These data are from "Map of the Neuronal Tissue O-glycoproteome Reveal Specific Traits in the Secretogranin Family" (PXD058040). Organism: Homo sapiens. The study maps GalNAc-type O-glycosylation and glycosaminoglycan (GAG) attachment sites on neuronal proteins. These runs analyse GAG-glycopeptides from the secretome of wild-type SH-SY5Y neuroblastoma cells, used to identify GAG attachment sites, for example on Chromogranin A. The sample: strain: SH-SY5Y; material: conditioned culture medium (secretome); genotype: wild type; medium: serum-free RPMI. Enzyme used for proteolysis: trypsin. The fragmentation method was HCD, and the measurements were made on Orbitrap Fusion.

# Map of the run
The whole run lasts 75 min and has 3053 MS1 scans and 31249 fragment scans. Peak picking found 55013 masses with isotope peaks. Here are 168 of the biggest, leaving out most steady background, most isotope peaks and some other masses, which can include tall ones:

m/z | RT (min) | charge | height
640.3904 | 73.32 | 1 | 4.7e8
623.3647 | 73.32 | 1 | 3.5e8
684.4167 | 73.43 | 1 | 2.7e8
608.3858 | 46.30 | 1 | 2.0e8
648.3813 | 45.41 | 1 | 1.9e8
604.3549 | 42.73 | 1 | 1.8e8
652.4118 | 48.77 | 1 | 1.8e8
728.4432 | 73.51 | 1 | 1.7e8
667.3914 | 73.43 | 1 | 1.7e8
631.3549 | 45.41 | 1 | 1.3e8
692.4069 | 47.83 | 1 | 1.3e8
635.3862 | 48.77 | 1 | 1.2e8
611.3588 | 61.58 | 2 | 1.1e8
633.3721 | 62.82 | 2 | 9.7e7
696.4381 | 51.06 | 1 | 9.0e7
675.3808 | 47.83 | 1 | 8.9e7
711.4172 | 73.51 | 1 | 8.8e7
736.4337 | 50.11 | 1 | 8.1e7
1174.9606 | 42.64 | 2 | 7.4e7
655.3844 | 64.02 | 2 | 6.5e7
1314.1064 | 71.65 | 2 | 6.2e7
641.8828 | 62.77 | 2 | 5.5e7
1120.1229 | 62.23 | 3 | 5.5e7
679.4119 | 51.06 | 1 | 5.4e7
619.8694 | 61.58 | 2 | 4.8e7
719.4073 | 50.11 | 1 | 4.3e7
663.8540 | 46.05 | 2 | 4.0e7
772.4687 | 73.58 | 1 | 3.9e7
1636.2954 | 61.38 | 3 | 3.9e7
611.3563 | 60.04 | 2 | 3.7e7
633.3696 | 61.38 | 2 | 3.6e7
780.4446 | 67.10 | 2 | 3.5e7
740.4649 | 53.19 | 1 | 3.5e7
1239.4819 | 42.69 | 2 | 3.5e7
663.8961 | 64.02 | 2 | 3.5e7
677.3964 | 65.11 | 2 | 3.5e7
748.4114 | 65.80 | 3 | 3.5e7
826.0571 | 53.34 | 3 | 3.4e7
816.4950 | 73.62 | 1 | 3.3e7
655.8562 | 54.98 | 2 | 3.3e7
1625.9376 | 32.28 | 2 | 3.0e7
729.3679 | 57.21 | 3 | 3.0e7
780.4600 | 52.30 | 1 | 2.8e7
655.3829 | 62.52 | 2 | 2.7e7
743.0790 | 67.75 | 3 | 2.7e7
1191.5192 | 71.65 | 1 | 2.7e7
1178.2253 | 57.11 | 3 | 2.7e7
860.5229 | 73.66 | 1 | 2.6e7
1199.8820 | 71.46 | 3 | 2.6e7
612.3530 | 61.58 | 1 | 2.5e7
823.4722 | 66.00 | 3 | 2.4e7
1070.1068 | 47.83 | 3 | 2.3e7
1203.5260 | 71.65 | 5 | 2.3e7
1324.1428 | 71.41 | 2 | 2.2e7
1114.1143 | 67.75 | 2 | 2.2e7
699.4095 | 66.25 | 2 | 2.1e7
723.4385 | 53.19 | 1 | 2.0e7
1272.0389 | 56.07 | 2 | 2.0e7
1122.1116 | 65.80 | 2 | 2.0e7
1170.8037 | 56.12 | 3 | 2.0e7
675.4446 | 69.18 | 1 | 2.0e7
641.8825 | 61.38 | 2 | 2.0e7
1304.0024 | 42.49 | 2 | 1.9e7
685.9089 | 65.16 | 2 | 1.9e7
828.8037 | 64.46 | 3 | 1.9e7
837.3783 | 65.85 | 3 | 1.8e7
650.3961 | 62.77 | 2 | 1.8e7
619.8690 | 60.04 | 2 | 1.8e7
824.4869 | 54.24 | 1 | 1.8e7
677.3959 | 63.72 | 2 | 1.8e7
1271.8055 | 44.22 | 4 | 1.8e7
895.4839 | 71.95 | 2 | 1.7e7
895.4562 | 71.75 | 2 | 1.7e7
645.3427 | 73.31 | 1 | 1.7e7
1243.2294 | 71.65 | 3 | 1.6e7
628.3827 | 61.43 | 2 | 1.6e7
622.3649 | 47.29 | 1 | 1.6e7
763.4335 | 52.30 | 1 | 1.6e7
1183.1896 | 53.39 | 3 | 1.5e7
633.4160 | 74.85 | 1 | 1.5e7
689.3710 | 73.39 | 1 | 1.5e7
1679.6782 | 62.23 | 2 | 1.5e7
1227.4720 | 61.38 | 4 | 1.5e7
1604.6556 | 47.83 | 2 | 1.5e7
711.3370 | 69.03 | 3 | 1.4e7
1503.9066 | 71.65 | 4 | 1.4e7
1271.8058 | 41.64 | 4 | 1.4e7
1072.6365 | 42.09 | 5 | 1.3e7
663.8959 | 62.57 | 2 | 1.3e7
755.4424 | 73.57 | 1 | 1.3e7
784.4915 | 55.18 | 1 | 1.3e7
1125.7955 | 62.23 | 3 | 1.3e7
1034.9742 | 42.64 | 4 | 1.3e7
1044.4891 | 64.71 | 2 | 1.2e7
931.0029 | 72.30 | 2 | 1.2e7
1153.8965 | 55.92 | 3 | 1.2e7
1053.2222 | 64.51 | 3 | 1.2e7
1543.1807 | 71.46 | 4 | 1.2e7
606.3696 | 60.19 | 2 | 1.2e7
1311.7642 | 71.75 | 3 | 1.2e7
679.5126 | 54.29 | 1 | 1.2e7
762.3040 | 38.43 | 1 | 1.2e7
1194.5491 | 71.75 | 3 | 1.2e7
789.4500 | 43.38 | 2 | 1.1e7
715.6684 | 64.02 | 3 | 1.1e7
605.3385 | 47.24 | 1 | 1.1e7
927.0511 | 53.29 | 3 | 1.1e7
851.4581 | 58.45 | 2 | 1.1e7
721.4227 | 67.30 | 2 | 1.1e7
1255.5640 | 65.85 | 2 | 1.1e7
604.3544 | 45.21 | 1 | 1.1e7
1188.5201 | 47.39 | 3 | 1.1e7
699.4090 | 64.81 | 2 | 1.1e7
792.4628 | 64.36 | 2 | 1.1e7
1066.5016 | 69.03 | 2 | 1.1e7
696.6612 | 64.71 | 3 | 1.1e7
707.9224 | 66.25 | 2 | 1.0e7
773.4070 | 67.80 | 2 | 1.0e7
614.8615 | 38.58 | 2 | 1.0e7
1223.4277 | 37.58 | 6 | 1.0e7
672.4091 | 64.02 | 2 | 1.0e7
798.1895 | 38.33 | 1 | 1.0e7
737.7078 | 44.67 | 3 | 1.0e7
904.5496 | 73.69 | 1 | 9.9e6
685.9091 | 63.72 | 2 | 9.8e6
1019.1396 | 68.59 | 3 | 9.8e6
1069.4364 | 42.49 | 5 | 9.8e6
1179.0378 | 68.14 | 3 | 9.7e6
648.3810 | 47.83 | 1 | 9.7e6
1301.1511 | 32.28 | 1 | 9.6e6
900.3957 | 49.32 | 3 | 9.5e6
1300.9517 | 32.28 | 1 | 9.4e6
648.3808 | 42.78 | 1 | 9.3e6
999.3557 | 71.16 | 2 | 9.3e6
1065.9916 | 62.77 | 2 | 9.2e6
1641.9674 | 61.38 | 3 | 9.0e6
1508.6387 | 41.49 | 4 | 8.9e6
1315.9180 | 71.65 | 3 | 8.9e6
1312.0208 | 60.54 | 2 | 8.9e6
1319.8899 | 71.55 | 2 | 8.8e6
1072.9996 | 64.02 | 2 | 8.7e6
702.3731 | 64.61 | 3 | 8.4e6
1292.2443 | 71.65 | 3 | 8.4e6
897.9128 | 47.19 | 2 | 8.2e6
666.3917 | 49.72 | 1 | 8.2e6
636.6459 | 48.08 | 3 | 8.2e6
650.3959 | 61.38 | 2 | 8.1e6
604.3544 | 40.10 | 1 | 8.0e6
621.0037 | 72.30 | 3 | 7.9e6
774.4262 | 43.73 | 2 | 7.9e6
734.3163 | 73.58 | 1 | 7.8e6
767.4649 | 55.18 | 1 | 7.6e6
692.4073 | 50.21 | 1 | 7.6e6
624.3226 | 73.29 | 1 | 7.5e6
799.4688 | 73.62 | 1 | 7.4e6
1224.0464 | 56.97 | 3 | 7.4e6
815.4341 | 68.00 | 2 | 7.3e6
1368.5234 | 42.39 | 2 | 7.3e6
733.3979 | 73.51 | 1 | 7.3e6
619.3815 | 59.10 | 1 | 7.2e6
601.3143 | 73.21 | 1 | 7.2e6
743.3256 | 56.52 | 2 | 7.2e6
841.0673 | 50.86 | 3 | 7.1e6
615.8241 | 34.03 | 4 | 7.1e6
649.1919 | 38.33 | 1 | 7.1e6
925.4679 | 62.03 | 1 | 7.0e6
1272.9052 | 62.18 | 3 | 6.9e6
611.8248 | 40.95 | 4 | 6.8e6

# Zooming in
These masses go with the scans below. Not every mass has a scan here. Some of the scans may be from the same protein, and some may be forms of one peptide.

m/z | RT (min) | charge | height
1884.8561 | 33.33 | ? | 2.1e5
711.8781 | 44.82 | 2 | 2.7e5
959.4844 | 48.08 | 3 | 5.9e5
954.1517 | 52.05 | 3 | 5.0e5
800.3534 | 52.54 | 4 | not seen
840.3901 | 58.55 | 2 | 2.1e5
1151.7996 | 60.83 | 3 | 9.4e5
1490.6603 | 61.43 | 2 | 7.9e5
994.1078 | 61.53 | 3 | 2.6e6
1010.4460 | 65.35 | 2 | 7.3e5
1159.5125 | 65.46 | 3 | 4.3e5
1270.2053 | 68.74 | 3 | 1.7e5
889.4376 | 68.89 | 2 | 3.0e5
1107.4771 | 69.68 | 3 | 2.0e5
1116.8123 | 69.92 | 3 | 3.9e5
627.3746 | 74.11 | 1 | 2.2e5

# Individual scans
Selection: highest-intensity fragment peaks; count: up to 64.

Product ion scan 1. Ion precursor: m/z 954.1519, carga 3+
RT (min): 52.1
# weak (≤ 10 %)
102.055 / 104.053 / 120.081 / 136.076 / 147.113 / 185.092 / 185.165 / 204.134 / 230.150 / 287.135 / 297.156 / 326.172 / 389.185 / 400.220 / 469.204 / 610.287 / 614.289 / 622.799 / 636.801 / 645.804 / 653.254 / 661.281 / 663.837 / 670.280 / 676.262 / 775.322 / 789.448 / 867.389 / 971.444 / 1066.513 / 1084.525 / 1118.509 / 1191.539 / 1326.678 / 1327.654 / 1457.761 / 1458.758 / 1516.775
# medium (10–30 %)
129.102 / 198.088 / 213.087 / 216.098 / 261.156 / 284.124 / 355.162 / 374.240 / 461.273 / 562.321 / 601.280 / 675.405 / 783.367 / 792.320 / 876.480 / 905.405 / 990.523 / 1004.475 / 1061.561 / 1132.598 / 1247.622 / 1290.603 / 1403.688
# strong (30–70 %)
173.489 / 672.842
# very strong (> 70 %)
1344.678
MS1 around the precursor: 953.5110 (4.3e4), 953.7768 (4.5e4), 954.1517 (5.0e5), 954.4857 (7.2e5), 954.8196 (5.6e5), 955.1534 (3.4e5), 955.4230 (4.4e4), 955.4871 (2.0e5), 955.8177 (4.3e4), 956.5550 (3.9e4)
Candidate peptides:
- QSGASQPLLINMYLPDPVGDGLFKDGK - 0.90
Peak labels: 1344.678 -> y13 | 672.842 -> y13^2 | 129.102 -> y1-H2O | 1132.598 -> y11 | 1247.622 -> y12 | 198.088 -> b2-H2O | 1403.688 -> b13 | 216.098 -> b2 | 1327.654 -> y13-NH3 | 120.081 -> Imm-F | 1516.775 -> b14 | 104.053 -> Imm-M | 287.135 -> int. ASQ | 1458.758 -> y14 iso1 | 204.134 -> y2 | 147.113 -> y1 | 136.076 -> Imm-Y | 1457.761 -> y14 | 1326.678 -> y13-H2O | 663.837 -> y13-H2O^2 | 326.172 -> int. LPD
Likely also present: TKNGDSGMLVNTALLPDAANSNITSIGGK/3 at m/z 953.82, with 230.150 -> b2 | 261.156 -> y3 | 374.240 -> y4 | 461.273 -> y5 | 562.321 -> y6 | 675.405 -> y7 | 789.448 -> y8 | 876.480 -> y9 | 990.523 -> y10 | 1061.561 -> y11

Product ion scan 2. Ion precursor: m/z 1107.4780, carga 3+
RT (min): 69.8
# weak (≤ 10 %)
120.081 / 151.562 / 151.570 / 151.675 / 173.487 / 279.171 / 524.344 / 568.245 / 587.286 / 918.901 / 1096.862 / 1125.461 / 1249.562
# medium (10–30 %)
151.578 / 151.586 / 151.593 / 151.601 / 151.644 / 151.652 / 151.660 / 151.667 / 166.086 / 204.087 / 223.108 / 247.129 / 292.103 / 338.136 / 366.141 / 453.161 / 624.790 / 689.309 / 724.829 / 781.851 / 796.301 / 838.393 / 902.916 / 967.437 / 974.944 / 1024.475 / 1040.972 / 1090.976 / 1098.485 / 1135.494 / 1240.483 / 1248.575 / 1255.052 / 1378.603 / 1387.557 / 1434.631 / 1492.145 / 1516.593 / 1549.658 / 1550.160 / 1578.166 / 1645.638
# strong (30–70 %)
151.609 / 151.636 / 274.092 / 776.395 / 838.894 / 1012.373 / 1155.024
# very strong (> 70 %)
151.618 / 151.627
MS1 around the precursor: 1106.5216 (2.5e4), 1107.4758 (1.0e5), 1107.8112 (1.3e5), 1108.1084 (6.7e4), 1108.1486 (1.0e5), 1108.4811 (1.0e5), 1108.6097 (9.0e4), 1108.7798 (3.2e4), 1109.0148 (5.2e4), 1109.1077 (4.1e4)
Candidate peptides:
- KADYQAVDDEIEANLEEFDISEDDIDDGF - 0.99
Peak labels: 1012.373 -> y9 | 776.395 -> b7 | 1155.024 -> b20^2 | 223.108 -> y2 | 902.916 -> b16^2 | 1248.575 -> b11 | 1550.160 -> b27^2 iso1 | 1098.485 -> b19^2 | 453.161 -> y4 | 624.790 -> b11^2 | 1434.631 -> b25^2 | 1240.483 -> y11 | 1387.557 -> y12 | 1578.166 -> b28^2 | 781.851 -> b14^2 | 166.086 -> y1 | 1040.972 -> b18^2 | 838.393 -> b15^2 | 1135.494 -> b10 | 1516.593 -> y13 | 1645.638 -> y14 | 967.437 -> b17^2 | 689.309 -> b12^2 | 338.136 -> y3 | 796.301 -> y7 | 724.829 -> b13^2 | 1549.658 -> b27^2 | 1492.145 -> b26^2 | 1125.461 -> y10 | 120.081 -> Imm-F | 568.245 -> b10^2

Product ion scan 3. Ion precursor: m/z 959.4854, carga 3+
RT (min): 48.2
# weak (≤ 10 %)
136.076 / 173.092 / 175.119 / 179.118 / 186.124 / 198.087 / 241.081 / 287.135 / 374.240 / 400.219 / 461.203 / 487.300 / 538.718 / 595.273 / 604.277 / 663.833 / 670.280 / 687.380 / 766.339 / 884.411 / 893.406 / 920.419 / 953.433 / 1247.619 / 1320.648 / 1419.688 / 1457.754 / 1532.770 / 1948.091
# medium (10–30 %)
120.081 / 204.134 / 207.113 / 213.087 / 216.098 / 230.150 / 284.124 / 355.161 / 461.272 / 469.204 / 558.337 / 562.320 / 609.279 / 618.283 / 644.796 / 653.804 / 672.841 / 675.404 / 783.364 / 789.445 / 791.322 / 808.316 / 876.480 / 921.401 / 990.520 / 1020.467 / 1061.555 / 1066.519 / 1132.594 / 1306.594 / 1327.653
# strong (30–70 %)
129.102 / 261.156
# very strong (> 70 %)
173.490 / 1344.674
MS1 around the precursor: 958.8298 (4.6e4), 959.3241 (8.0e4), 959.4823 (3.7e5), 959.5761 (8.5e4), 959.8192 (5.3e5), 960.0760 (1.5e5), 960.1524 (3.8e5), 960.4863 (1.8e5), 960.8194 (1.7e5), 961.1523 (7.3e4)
Candidate peptides:
- TKNGDSGM(ox)LVNTALLPDAANSNITSIGGK isolated at M+1 - 0.90
Peak labels: 1344.674 -> y14 | 129.102 -> y1-H2O | 261.156 -> y3 | 562.320 -> y6 | 672.841 -> y14^2 | 284.124 -> int. PDA | 990.520 -> y10 | 213.087 -> int. PD | 461.272 -> y5 | 609.279 -> b12-NH3^2 | 1132.594 -> y12 | 1061.555 -> y11 | 216.098 -> int. NT | 876.480 -> y9 | 789.445 -> y8 | 355.161 -> int. PDAA | 644.796 -> b13-NH3^2 | 1327.653 -> y14-NH3 | 675.404 -> y7 | 469.204 -> int. PDAAN | 230.150 -> b2 | 204.134 -> y2 | 1457.754 -> y15 | 374.240 -> y4 | 287.135 -> int. NTA | 1247.619 -> y13 | 198.087 -> int. NT-H2O | 186.124 -> y2-H2O | 920.419 -> b9 | 173.092 -> int. TA | 400.219 -> int. NTAL | 663.833 -> y14-H2O^2

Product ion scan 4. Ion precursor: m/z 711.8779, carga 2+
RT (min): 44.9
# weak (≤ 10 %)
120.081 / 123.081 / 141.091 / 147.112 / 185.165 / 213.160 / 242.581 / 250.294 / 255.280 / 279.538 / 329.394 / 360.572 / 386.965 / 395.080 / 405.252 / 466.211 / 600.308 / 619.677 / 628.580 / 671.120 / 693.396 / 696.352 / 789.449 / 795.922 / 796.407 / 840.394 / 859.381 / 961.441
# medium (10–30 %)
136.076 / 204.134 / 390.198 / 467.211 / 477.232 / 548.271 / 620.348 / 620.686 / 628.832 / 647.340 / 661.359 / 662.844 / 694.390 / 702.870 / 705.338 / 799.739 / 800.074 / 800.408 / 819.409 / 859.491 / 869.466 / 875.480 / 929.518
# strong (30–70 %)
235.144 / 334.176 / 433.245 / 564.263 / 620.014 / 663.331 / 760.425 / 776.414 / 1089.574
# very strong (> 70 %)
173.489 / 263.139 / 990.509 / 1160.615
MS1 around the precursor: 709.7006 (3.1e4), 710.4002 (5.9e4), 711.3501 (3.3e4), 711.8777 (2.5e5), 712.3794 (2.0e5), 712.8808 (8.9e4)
Candidate peptides:
- VYAVDVLVSSGEGK - 0.99
Peak labels: 990.509 -> y10 | 1160.615 -> y12 | 263.139 -> b2 | 564.263 -> y6 | 334.176 -> b3 | 776.414 -> y8 | 663.331 -> y7 | 235.144 -> a2 | 1089.574 -> y11 | 760.425 -> b7 | 433.245 -> b4 | 548.271 -> b5 | 647.340 -> b6 | 859.491 -> b8 | 204.134 -> y2 | 875.480 -> y9 | 477.232 -> y5 | 390.198 -> y4 | 136.076 -> Imm-Y | 702.870 -> precursor-H2O^2 | 405.252 -> a4 | 213.160 -> int. VL | 147.112 -> y1 | 185.165 -> int. VL-CO

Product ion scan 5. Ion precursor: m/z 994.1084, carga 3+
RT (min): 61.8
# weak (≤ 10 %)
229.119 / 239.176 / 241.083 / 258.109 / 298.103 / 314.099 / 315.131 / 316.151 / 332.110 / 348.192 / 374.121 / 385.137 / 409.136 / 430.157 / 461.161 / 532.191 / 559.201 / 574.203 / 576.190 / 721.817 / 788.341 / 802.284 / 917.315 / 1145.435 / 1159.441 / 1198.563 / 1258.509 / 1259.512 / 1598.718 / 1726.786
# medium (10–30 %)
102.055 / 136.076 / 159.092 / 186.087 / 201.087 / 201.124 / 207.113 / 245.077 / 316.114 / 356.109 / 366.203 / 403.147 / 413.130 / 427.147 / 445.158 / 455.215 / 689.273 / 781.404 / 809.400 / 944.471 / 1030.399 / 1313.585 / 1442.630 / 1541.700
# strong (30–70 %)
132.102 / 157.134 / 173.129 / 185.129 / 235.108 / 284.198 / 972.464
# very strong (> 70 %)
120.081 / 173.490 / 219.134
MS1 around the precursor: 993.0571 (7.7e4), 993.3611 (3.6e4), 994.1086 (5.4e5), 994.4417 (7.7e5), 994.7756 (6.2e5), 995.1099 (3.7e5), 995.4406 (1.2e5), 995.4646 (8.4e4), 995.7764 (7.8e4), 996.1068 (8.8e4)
Candidate peptides:
- ALVLDC(cam)HYPEDEVGQEDEAESDIFSI - 0.99
Peak labels: 120.081 -> Imm-F | 219.134 -> y2 | 972.464 -> b8 | 185.129 -> b2 | 284.198 -> b3 | 235.108 -> int. FS | 132.102 -> y1 | 157.134 -> a2 | 207.113 -> int. FS-CO | 1541.700 -> b13 | 809.400 -> b7 | 1442.630 -> b12 | 245.077 -> int. ED | 201.124 -> y2-H2O | 186.087 -> int. GQ | 201.087 -> int. EA | 316.114 -> int. DEA | 1313.585 -> b11 | 356.109 -> int. EDE-H2O | 944.471 -> a8 | 366.203 -> y3 | 445.158 -> int. EDEA | 136.076 -> Imm-Y | 403.147 -> int. AESD | 102.055 -> Imm-E | 781.404 -> a7 | 315.131 -> int. GQE | 314.099 -> int. ESD-H2O | 316.151 -> int. SDI | 721.817 -> b12^2 | 1198.563 -> b10 | 298.103 -> int. DEA-H2O | 332.110 -> int. ESD | 430.157 -> int. GQED | 348.192 -> y3-H2O | 1726.786 -> b15 | 374.121 -> int. EDE | 229.119 -> int. LD | 576.190 -> int. DC(cam)HY | 258.109 -> int. QE | 1598.718 -> b14 | 461.161 -> int. C(cam)HY

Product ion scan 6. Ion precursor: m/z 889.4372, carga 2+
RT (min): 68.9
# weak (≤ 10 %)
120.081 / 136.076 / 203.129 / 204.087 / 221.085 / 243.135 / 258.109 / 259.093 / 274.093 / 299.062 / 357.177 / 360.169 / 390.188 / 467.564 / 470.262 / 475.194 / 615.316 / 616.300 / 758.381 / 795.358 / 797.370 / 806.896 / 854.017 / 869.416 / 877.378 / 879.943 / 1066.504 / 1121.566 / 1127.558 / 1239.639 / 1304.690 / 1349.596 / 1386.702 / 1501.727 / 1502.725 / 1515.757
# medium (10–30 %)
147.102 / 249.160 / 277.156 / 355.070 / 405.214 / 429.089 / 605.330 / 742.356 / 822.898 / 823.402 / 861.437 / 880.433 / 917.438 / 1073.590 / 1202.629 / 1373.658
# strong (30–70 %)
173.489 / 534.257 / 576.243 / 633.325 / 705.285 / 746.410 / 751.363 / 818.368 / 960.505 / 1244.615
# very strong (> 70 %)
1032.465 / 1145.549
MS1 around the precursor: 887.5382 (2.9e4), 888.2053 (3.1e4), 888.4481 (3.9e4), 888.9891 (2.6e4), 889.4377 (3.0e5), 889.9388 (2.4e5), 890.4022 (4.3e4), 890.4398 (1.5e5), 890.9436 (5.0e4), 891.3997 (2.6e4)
Candidate peptides:
- YLQEVIDVLETDGHF - 0.99
Peak labels: 1145.549 -> y10 | 1032.465 -> y9 | 633.325 -> b5 | 751.363 -> y13^2 | 818.368 -> y7 | 705.285 -> y6 | 746.410 -> b6 | 960.505 -> b8 | 1244.615 -> y11 | 576.243 -> y5 | 534.257 -> b4 | 405.214 -> b3 | 880.433 -> precursor-H2O^2 | 1373.658 -> y12 | 1073.590 -> b9 | 917.438 -> y8 | 277.156 -> b2 | 861.437 -> b7 | 742.356 -> y13-H2O^2 | 249.160 -> a2 | 605.330 -> a5 | 1202.629 -> b10 | 258.109 -> int. QE | 806.896 -> b14^2 | 243.135 -> int. LE | 136.076 -> Imm-Y | 470.262 -> int. LQEV | 475.194 -> y4 | 357.177 -> int. QEV | 1502.725 -> y13 iso1 | 360.169 -> y3 | 616.300 -> b5-NH3 | 1501.727 -> y13 | 120.081 -> Imm-F | 615.316 -> b5-H2O

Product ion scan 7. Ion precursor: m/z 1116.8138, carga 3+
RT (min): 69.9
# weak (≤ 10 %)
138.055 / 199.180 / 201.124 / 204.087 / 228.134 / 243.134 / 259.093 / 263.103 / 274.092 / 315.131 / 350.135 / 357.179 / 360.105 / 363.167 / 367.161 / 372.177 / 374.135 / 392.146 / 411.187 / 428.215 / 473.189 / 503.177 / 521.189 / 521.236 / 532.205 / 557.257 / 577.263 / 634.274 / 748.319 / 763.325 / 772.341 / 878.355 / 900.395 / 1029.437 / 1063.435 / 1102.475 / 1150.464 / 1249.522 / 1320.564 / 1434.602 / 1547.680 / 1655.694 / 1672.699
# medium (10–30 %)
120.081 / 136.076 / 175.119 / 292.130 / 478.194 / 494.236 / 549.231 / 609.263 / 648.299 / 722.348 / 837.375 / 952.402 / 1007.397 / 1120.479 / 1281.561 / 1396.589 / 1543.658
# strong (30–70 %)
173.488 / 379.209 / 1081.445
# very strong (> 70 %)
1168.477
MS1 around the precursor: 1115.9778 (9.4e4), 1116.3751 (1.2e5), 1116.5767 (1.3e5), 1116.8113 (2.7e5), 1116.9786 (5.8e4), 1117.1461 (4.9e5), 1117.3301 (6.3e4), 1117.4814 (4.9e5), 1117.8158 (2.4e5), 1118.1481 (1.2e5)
Candidate peptides:
- ADYQAVDDEIEANLEEFDISEDDIDDGFR - 0.99
Peak labels: 1168.477 -> y10 | 379.209 -> y3 | 1081.445 -> y9 | 952.402 -> y8 | 549.231 -> b5 | 648.299 -> b6 | 1396.589 -> y12 | 837.375 -> y7 | 609.263 -> y5 | 1281.561 -> y11 | 136.076 -> Imm-Y | 722.348 -> y6 | 494.236 -> y4 | 292.130 -> int. YQ | 478.194 -> b4 | 1120.479 -> b10 | 1543.658 -> y13 | 1007.397 -> b9 | 120.081 -> Imm-F | 175.119 -> y1 | 1150.464 -> y10-H2O | 1672.699 -> y14 | 259.093 -> int. EE | 428.215 -> int. IEAN | 392.146 -> int. EFD | 243.134 -> int. EI | 263.103 -> int. FD | 1249.522 -> b11 | 1547.680 -> b14 | 201.124 -> int. IS | 360.105 -> int. DDE | 357.179 -> int. NLE | 228.134 -> int. NL | 521.189 -> int. EEFD | 374.135 -> int. EFD-H2O | 473.189 -> int. DDEI | 763.325 -> b7 | 372.177 -> int. EIE | 1102.475 -> b10-H2O | 1320.564 -> b12 | 350.135 -> b3 | 532.205 -> b5-NH3 | 315.131 -> int. EAN | 1063.435 -> y9-H2O | 521.236 -> a5 | 878.355 -> b8 | 1434.602 -> b13 | 363.167 -> int. YQA

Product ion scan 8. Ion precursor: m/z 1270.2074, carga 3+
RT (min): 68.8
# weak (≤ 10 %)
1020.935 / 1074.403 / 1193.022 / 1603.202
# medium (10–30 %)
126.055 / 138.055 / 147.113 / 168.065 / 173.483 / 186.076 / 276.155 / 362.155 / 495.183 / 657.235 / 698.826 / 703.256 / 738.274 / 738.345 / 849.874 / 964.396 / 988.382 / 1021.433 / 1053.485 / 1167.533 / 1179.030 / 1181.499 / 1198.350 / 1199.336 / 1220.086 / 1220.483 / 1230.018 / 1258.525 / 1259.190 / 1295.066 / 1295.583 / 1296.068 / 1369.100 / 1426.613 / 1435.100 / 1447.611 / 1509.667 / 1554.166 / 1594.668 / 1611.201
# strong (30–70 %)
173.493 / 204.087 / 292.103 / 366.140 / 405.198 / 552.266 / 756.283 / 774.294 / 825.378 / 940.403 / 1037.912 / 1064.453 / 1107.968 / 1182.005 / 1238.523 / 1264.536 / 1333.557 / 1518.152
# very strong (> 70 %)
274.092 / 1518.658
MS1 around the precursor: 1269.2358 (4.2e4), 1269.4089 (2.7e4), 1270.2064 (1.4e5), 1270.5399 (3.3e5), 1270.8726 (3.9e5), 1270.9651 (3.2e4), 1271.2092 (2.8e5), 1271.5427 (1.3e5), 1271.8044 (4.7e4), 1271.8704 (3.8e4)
Candidate peptides:
- SSYSYDAPSDFINFSSLDDEGDTQNIDSWFEEK - 0.99
Peak labels: 1518.658 -> y26^2 iso1 | 1238.523 -> y21^2 | 940.403 -> y7 | 774.294 -> b7 | 1107.968 -> y19^2 | 1333.557 -> b12 | 1518.152 -> y26^2 | 1182.005 -> y20^2 iso1 | 552.266 -> y4 | 405.198 -> y3 | 1064.453 -> y18^2 | 1264.536 -> precursor-NH3^3 | 825.378 -> y6 | 756.283 -> b7-H2O | 1167.533 -> y9 | 964.396 -> y16^2 | 1181.499 -> y20^2 | 703.256 -> b6 | 1295.583 -> y10 | 276.155 -> y2 | 1447.611 -> b13 | 1594.668 -> b14 | 1220.483 -> b11 | 1021.433 -> y17^2 iso1 | 1230.018 -> y21-NH3^2 | 1053.485 -> y8 | 147.113 -> y1 | 1611.201 -> y28^2 | 738.345 -> y5 | 698.826 -> y11^2 | 1295.066 -> y22^2 | 1020.935 -> y17^2

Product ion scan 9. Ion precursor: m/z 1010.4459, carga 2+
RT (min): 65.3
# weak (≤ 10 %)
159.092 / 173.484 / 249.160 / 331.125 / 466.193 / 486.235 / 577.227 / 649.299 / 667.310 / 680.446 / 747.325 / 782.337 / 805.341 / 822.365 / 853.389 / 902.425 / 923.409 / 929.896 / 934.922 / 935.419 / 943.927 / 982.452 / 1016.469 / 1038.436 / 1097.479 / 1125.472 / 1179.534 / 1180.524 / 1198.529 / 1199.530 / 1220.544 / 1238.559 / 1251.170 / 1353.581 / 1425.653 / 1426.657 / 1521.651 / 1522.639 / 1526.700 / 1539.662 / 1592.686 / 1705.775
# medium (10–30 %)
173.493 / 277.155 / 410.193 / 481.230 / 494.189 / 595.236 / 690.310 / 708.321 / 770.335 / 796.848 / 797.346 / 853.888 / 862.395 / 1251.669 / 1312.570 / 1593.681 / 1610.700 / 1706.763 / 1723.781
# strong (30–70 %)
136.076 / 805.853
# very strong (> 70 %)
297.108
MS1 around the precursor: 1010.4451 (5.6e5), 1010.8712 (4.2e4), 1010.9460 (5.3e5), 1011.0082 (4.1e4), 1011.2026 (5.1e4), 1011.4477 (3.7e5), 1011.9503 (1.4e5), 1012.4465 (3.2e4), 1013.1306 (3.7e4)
Candidate peptides:
- DTNYTLNTDSLDWALYD - 0.99
Peak labels: 297.108 -> y2 | 136.076 -> Imm-Y | 410.193 -> y3 | 1723.781 -> b15 | 708.321 -> b6 | 494.189 -> b4 | 690.310 -> b6-H2O | 1610.700 -> b14 | 277.155 -> int. LY | 595.236 -> b5 | 481.230 -> y4 | 1312.570 -> y11 | 1706.763 -> b15-NH3 | 1593.681 -> b14-NH3 | 822.365 -> b7 | 667.310 -> y5 | 1539.662 -> b13 | 159.092 -> Imm-W | 1353.581 -> b12 | 782.337 -> y6 | 331.125 -> b3 | 1705.775 -> b15-H2O | 1199.530 -> y10 iso1 | 486.235 -> int. LDWA | 249.160 -> int. LY-CO | 923.409 -> b8 | 1526.700 -> y13 | 1220.544 -> b11-H2O | 1238.559 -> b11 | 649.299 -> y5-H2O | 1198.529 -> y10 | 1426.657 -> y12 iso1 | 1592.686 -> b14-H2O | 1038.436 -> b9 | 466.193 -> a4 | 577.227 -> b5-H2O | 1425.653 -> y12 | 1522.639 -> b13-NH3 | 982.452 -> y8 | 1180.524 -> y10-H2O | 1097.479 -> y9 | 805.341 -> b7-NH3 | 1521.651 -> b13-H2O | 1125.472 -> b10

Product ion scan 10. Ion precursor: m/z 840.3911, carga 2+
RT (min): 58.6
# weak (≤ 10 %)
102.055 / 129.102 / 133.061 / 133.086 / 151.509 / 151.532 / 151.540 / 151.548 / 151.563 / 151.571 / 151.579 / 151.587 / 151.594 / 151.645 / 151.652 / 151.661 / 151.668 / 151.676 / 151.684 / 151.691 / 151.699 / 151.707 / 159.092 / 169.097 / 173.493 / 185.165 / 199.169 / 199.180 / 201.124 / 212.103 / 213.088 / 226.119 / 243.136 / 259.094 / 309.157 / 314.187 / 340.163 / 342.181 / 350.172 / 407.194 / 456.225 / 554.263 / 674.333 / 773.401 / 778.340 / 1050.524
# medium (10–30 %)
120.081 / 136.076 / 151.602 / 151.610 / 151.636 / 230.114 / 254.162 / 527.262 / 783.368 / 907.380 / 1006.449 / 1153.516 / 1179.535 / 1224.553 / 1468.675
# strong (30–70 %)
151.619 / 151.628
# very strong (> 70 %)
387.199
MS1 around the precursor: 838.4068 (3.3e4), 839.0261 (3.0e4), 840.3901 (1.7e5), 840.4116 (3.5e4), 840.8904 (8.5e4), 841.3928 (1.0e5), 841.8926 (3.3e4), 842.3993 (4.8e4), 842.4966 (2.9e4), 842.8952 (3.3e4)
Candidate peptides:
- GGPPFAFVEFEDPRD - 0.99
Peak labels: 387.199 -> y3 | 1468.675 -> y12 | 1153.516 -> y9 | 783.368 -> y13^2 | 1006.449 -> y8 | 1224.553 -> y10 | 120.081 -> Imm-F | 527.262 -> b6 | 907.380 -> y7 | 674.333 -> b7 | 778.340 -> y6 | 773.401 -> b8 | 342.181 -> int. PPF | 212.103 -> b3 | 456.225 -> b5 | 309.157 -> b4 | 102.055 -> Imm-E

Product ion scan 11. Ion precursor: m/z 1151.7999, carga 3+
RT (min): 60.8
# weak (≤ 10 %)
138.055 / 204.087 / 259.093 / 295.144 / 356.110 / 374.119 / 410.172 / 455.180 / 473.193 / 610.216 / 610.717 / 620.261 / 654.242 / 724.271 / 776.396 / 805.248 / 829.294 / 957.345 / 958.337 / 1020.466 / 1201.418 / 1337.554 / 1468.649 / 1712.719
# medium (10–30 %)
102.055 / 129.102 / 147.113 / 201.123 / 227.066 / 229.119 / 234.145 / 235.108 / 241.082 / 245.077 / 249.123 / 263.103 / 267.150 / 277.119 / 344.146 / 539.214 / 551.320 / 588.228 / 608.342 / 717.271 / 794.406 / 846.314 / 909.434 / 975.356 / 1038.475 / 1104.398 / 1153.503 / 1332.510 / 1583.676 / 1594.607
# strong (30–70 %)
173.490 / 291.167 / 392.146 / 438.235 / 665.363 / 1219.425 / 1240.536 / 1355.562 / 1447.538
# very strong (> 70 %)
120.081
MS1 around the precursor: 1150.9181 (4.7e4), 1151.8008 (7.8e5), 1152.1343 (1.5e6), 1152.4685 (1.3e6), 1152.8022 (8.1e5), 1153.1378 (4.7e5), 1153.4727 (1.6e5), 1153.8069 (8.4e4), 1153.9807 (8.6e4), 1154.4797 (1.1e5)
Candidate peptides:
- KDDNDEEEEDIDFFEDIDSDEDEGGLFGSK - 0.99
Peak labels: 120.081 -> Imm-F | 1355.562 -> y13 | 1219.425 -> b10 | 438.235 -> y4 | 665.363 -> y7 | 291.167 -> y3 | 1447.538 -> b12 | 1240.536 -> y12 | 392.146 -> int. FED | 846.314 -> b7 | 794.406 -> y8 | 975.356 -> b8 | 229.119 -> int. DI | 277.119 -> int. FE | 201.123 -> int. DI-CO | 909.434 -> y9 | 1038.475 -> y10 | 1153.503 -> y11 | 1104.398 -> b9 | 245.077 -> int. DE | 344.146 -> int. DID | 608.342 -> y6 | 267.150 -> int. FF-CO | 717.271 -> b6 | 235.108 -> int. DF-CO | 1332.510 -> b11 | 234.145 -> y2 | 588.228 -> b5 | 1583.676 -> y15 | 1594.607 -> b13 | 263.103 -> int. DF | 539.214 -> int. DFFE | 227.066 -> int. DE-H2O | 129.102 -> y1-H2O | 102.055 -> Imm-E | 551.320 -> y5 | 241.082 -> int. EE-H2O | 249.123 -> int. FE-CO | 147.113 -> y1 | 259.093 -> int. EE | 1337.554 -> y13-H2O | 356.110 -> int. DEE-H2O | 776.396 -> y8-H2O | 1468.649 -> y14 | 410.172 -> int. DFF | 1201.418 -> b10-H2O | 958.337 -> b8-NH3 | 1712.719 -> y16 | 610.717 -> b10^2 iso1 | 610.216 -> b10^2 | 374.119 -> int. DEE | 829.294 -> b7-NH3 | 295.144 -> int. FF | 1020.466 -> y10-H2O | 957.345 -> b8-H2O | 724.271 -> b12^2

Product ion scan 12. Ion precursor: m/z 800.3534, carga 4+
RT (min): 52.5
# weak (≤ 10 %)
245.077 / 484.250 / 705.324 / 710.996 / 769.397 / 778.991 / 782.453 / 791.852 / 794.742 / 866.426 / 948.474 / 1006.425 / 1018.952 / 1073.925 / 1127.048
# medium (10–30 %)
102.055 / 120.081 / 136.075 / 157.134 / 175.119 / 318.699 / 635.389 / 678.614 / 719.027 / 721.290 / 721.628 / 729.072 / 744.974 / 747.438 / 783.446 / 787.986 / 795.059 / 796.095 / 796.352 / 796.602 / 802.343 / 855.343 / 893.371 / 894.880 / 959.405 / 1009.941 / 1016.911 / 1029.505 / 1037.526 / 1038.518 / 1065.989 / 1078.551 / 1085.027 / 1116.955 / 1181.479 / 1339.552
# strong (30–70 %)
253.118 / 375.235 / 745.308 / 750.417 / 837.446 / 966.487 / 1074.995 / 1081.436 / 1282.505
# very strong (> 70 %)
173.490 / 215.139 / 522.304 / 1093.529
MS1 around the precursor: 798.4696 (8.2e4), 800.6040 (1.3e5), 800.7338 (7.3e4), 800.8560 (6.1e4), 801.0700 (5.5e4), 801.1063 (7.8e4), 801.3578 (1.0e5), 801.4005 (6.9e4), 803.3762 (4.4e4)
Candidate peptides:
- ALVLDC(cys)HYPEDEVGQEDEAESDIFSIR - 0.30
- none of these - 0.70
Peak labels: 522.304 -> y4 | 837.446 -> y7 | 1081.436 -> b18^2 | 966.487 -> y8 | 375.235 -> y3 | 1282.505 -> b22^2 | 750.417 -> y6 | 894.880 -> b15^2 | 635.389 -> y5 | 1116.955 -> b19^2 | 802.343 -> b13^2 | 175.119 -> y1 | 136.075 -> Imm-Y | 796.352 -> precursor-NH3^4 iso1 | 796.602 -> precursor-NH3^4 iso2 | 102.055 -> Imm-E | 1181.479 -> b20^2 | 120.081 -> Imm-F | 959.405 -> b16^2 | 1016.911 -> b17^2 | 157.134 -> a2 | 796.095 -> precursor-NH3^4 | 1037.526 -> y9 | 948.474 -> y8-H2O

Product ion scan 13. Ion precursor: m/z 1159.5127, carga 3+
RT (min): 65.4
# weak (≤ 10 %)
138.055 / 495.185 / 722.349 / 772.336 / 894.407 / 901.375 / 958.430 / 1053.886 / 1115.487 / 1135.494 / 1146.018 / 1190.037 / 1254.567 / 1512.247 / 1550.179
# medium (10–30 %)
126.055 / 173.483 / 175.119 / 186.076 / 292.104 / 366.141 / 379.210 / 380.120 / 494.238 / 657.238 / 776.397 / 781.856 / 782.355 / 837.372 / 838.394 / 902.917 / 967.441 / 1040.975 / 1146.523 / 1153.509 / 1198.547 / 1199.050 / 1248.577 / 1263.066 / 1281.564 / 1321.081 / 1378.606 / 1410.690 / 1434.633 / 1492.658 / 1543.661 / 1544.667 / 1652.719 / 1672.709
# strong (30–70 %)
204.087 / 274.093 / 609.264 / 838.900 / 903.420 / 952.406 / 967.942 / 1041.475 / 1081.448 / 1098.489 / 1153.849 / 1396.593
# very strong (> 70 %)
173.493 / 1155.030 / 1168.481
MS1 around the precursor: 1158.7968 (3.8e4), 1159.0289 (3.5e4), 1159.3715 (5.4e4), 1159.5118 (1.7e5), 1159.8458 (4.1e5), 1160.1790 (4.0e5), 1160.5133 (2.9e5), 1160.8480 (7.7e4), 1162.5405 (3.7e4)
Compared with scan 7, this peptide measures about 128.10 Da heavier. The peaks in common include that scan's y7, y8, y9, y10, y11, y12, y13 and y14. Moved by the same mass: that scan's b6 to 776.397 (b7 here), b9 to 1135.494 (b10 here), b10 to 1248.577 (b11 here).
Candidate peptides:
- KADYQAVDDEIEANLEEFDISEDDIDDGFR - 0.99
Peak labels: 1168.481 -> y10 | 1155.030 -> b20^2 | 1098.489 -> b19^2 | 1041.475 -> b18^2 iso1 | 1153.849 -> precursor-H2O^3 iso1 | 609.264 -> y5 | 967.942 -> b17^2 iso1 | 1081.448 -> y9 | 1396.593 -> y12 | 838.900 -> b15^2 iso1 | 952.406 -> y8 | 903.420 -> b16^2 iso1 | 1040.975 -> b18^2 | 1199.050 -> b21^2 iso1 | 967.441 -> b17^2 | 838.394 -> b15^2 | 902.917 -> b16^2 | 837.372 -> y7 | 175.119 -> y1 | 1146.523 -> b20-NH3^2 | 1544.667 -> y13 iso1 | 1672.709 -> y14 | 379.210 -> y3 | 1248.577 -> b11 | 782.355 -> b14^2 iso1 | 1198.547 -> b21^2 | 776.397 -> b7 | 1263.066 -> b22^2 | 1434.633 -> b25^2 | 1543.661 -> y13 | 781.856 -> b14^2 | 1281.564 -> y11 | 1153.509 -> precursor-H2O^3 | 494.238 -> y4 | 722.349 -> y6 | 894.407 -> b16-NH3^2 | 1146.018 -> b20-H2O^2 | 1135.494 -> b10 | 958.430 -> b17-H2O^2 | 1190.037 -> b21-NH3^2 | 772.336 -> y13^2 | 901.375 -> y15^2

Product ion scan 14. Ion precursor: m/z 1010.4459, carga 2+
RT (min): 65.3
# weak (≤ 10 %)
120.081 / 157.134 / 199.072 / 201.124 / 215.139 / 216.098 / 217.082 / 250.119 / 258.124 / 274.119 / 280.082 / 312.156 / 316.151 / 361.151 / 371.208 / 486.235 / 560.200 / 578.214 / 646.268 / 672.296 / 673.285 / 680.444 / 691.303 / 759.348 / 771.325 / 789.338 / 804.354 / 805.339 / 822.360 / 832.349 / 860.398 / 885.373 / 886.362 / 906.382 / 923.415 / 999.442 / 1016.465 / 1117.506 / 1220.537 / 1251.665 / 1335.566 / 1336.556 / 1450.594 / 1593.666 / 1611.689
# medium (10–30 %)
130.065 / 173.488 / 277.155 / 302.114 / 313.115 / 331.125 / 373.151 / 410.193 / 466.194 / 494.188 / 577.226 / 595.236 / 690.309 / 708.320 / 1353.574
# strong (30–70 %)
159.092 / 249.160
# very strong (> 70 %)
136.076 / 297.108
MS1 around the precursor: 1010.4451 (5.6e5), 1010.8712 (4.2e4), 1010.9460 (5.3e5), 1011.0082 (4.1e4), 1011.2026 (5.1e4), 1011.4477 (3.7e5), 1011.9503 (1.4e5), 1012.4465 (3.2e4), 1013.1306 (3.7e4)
The same precursor as scan 9 and at about the same time. Shared peaks include scan 9's b4, b5, b6, b7, b8, b12, y2 and y3.
Candidate peptides:
- DTNYTLNTDSLDWALYD - 0.99
Peak labels: 136.076 -> Imm-Y | 297.108 -> y2 | 159.092 -> Imm-W | 249.160 -> int. LY-CO | 331.125 -> b3 | 690.309 -> b6-H2O | 277.155 -> int. LY | 494.188 -> b4 | 1353.574 -> b12 | 373.151 -> int. DWA | 313.115 -> b3-H2O | 410.193 -> y3 | 595.236 -> b5 | 577.226 -> b5-H2O | 708.320 -> b6 | 302.114 -> int. DW | 466.194 -> a4 | 258.124 -> int. WA | 1336.556 -> b12-NH3 | 216.098 -> int. TN | 486.235 -> int. LDWA | 199.072 -> b2-H2O | 822.360 -> b7 | 805.339 -> b7-NH3 | 1220.537 -> b11-H2O | 923.415 -> b8 | 217.082 -> b2 | 274.119 -> int. DW-CO | 1593.666 -> b14-NH3 | 1335.566 -> b12-H2O | 578.214 -> b5-NH3 | 316.151 -> int. DSL | 906.382 -> b8-NH3 | 201.124 -> int. SL | 371.208 -> int. WAL | 215.139 -> int. TL | 804.354 -> b7-H2O

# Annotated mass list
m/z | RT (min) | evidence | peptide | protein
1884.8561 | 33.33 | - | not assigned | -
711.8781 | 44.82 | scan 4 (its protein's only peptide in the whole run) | VYAVDVLVSSGEGK | PA2G4 (rests on one peptide)
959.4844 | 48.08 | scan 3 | TKNGDSGM(ox)LVNTALLPDAANSNITSIGGK isolated at M+1 | -
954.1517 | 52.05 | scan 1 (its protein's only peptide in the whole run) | QSGASQPLLINMYLPDPVGDGLFKDGK | FEV (rests on one peptide)
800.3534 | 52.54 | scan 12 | ALVLDC(cys)HYPEDEVGQEDEAESDIFSIR (only a guess) | C1QBP, if the peptide is right
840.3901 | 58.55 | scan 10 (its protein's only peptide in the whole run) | GGPPFAFVEFEDPRD | SRSF1 (rests on one peptide)
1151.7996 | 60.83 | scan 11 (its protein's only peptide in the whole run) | KDDNDEEEEDIDFFEDIDSDEDEGGLFGSK | MPHOSPH10 (rests on one peptide)
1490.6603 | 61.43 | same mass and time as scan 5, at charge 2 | ALVLDC(cam)HYPEDEVGQEDEAESDIFSI | C1QBP
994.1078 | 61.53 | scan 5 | ALVLDC(cam)HYPEDEVGQEDEAESDIFSI | C1QBP
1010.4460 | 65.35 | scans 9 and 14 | DTNYTLNTDSLDWALYD | C1QBP
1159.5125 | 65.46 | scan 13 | KADYQAVDDEIEANLEEFDISEDDIDDGFR | CAPN2
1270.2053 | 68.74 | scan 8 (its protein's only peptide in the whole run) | SSYSYDAPSDFINFSSLDDEGDTQNIDSWFEEK | TPX2 (rests on one peptide)
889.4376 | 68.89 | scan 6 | YLQEVIDVLETDGHF | NUCB1
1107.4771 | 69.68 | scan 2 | KADYQAVDDEIEANLEEFDISEDDIDDGF | CAPN2
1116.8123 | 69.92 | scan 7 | ADYQAVDDEIEANLEEFDISEDDIDDGFR | CAPN2
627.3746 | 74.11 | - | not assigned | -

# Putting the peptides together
- Scans 2, 7 and 13: 3 peptides of Calpain-2 catalytic subunit (CAPN2, P17655). These scans cover residues 506-535 of its 700 residues.
- Scans 5, 9 and 14: 2 peptides of Complement component 1 Q subcomponent-binding protein, mitochondrial (C1QBP, Q07021). These scans cover residues 181-206 and 221-237 of its 282 residues. Scan 12 may belong here too.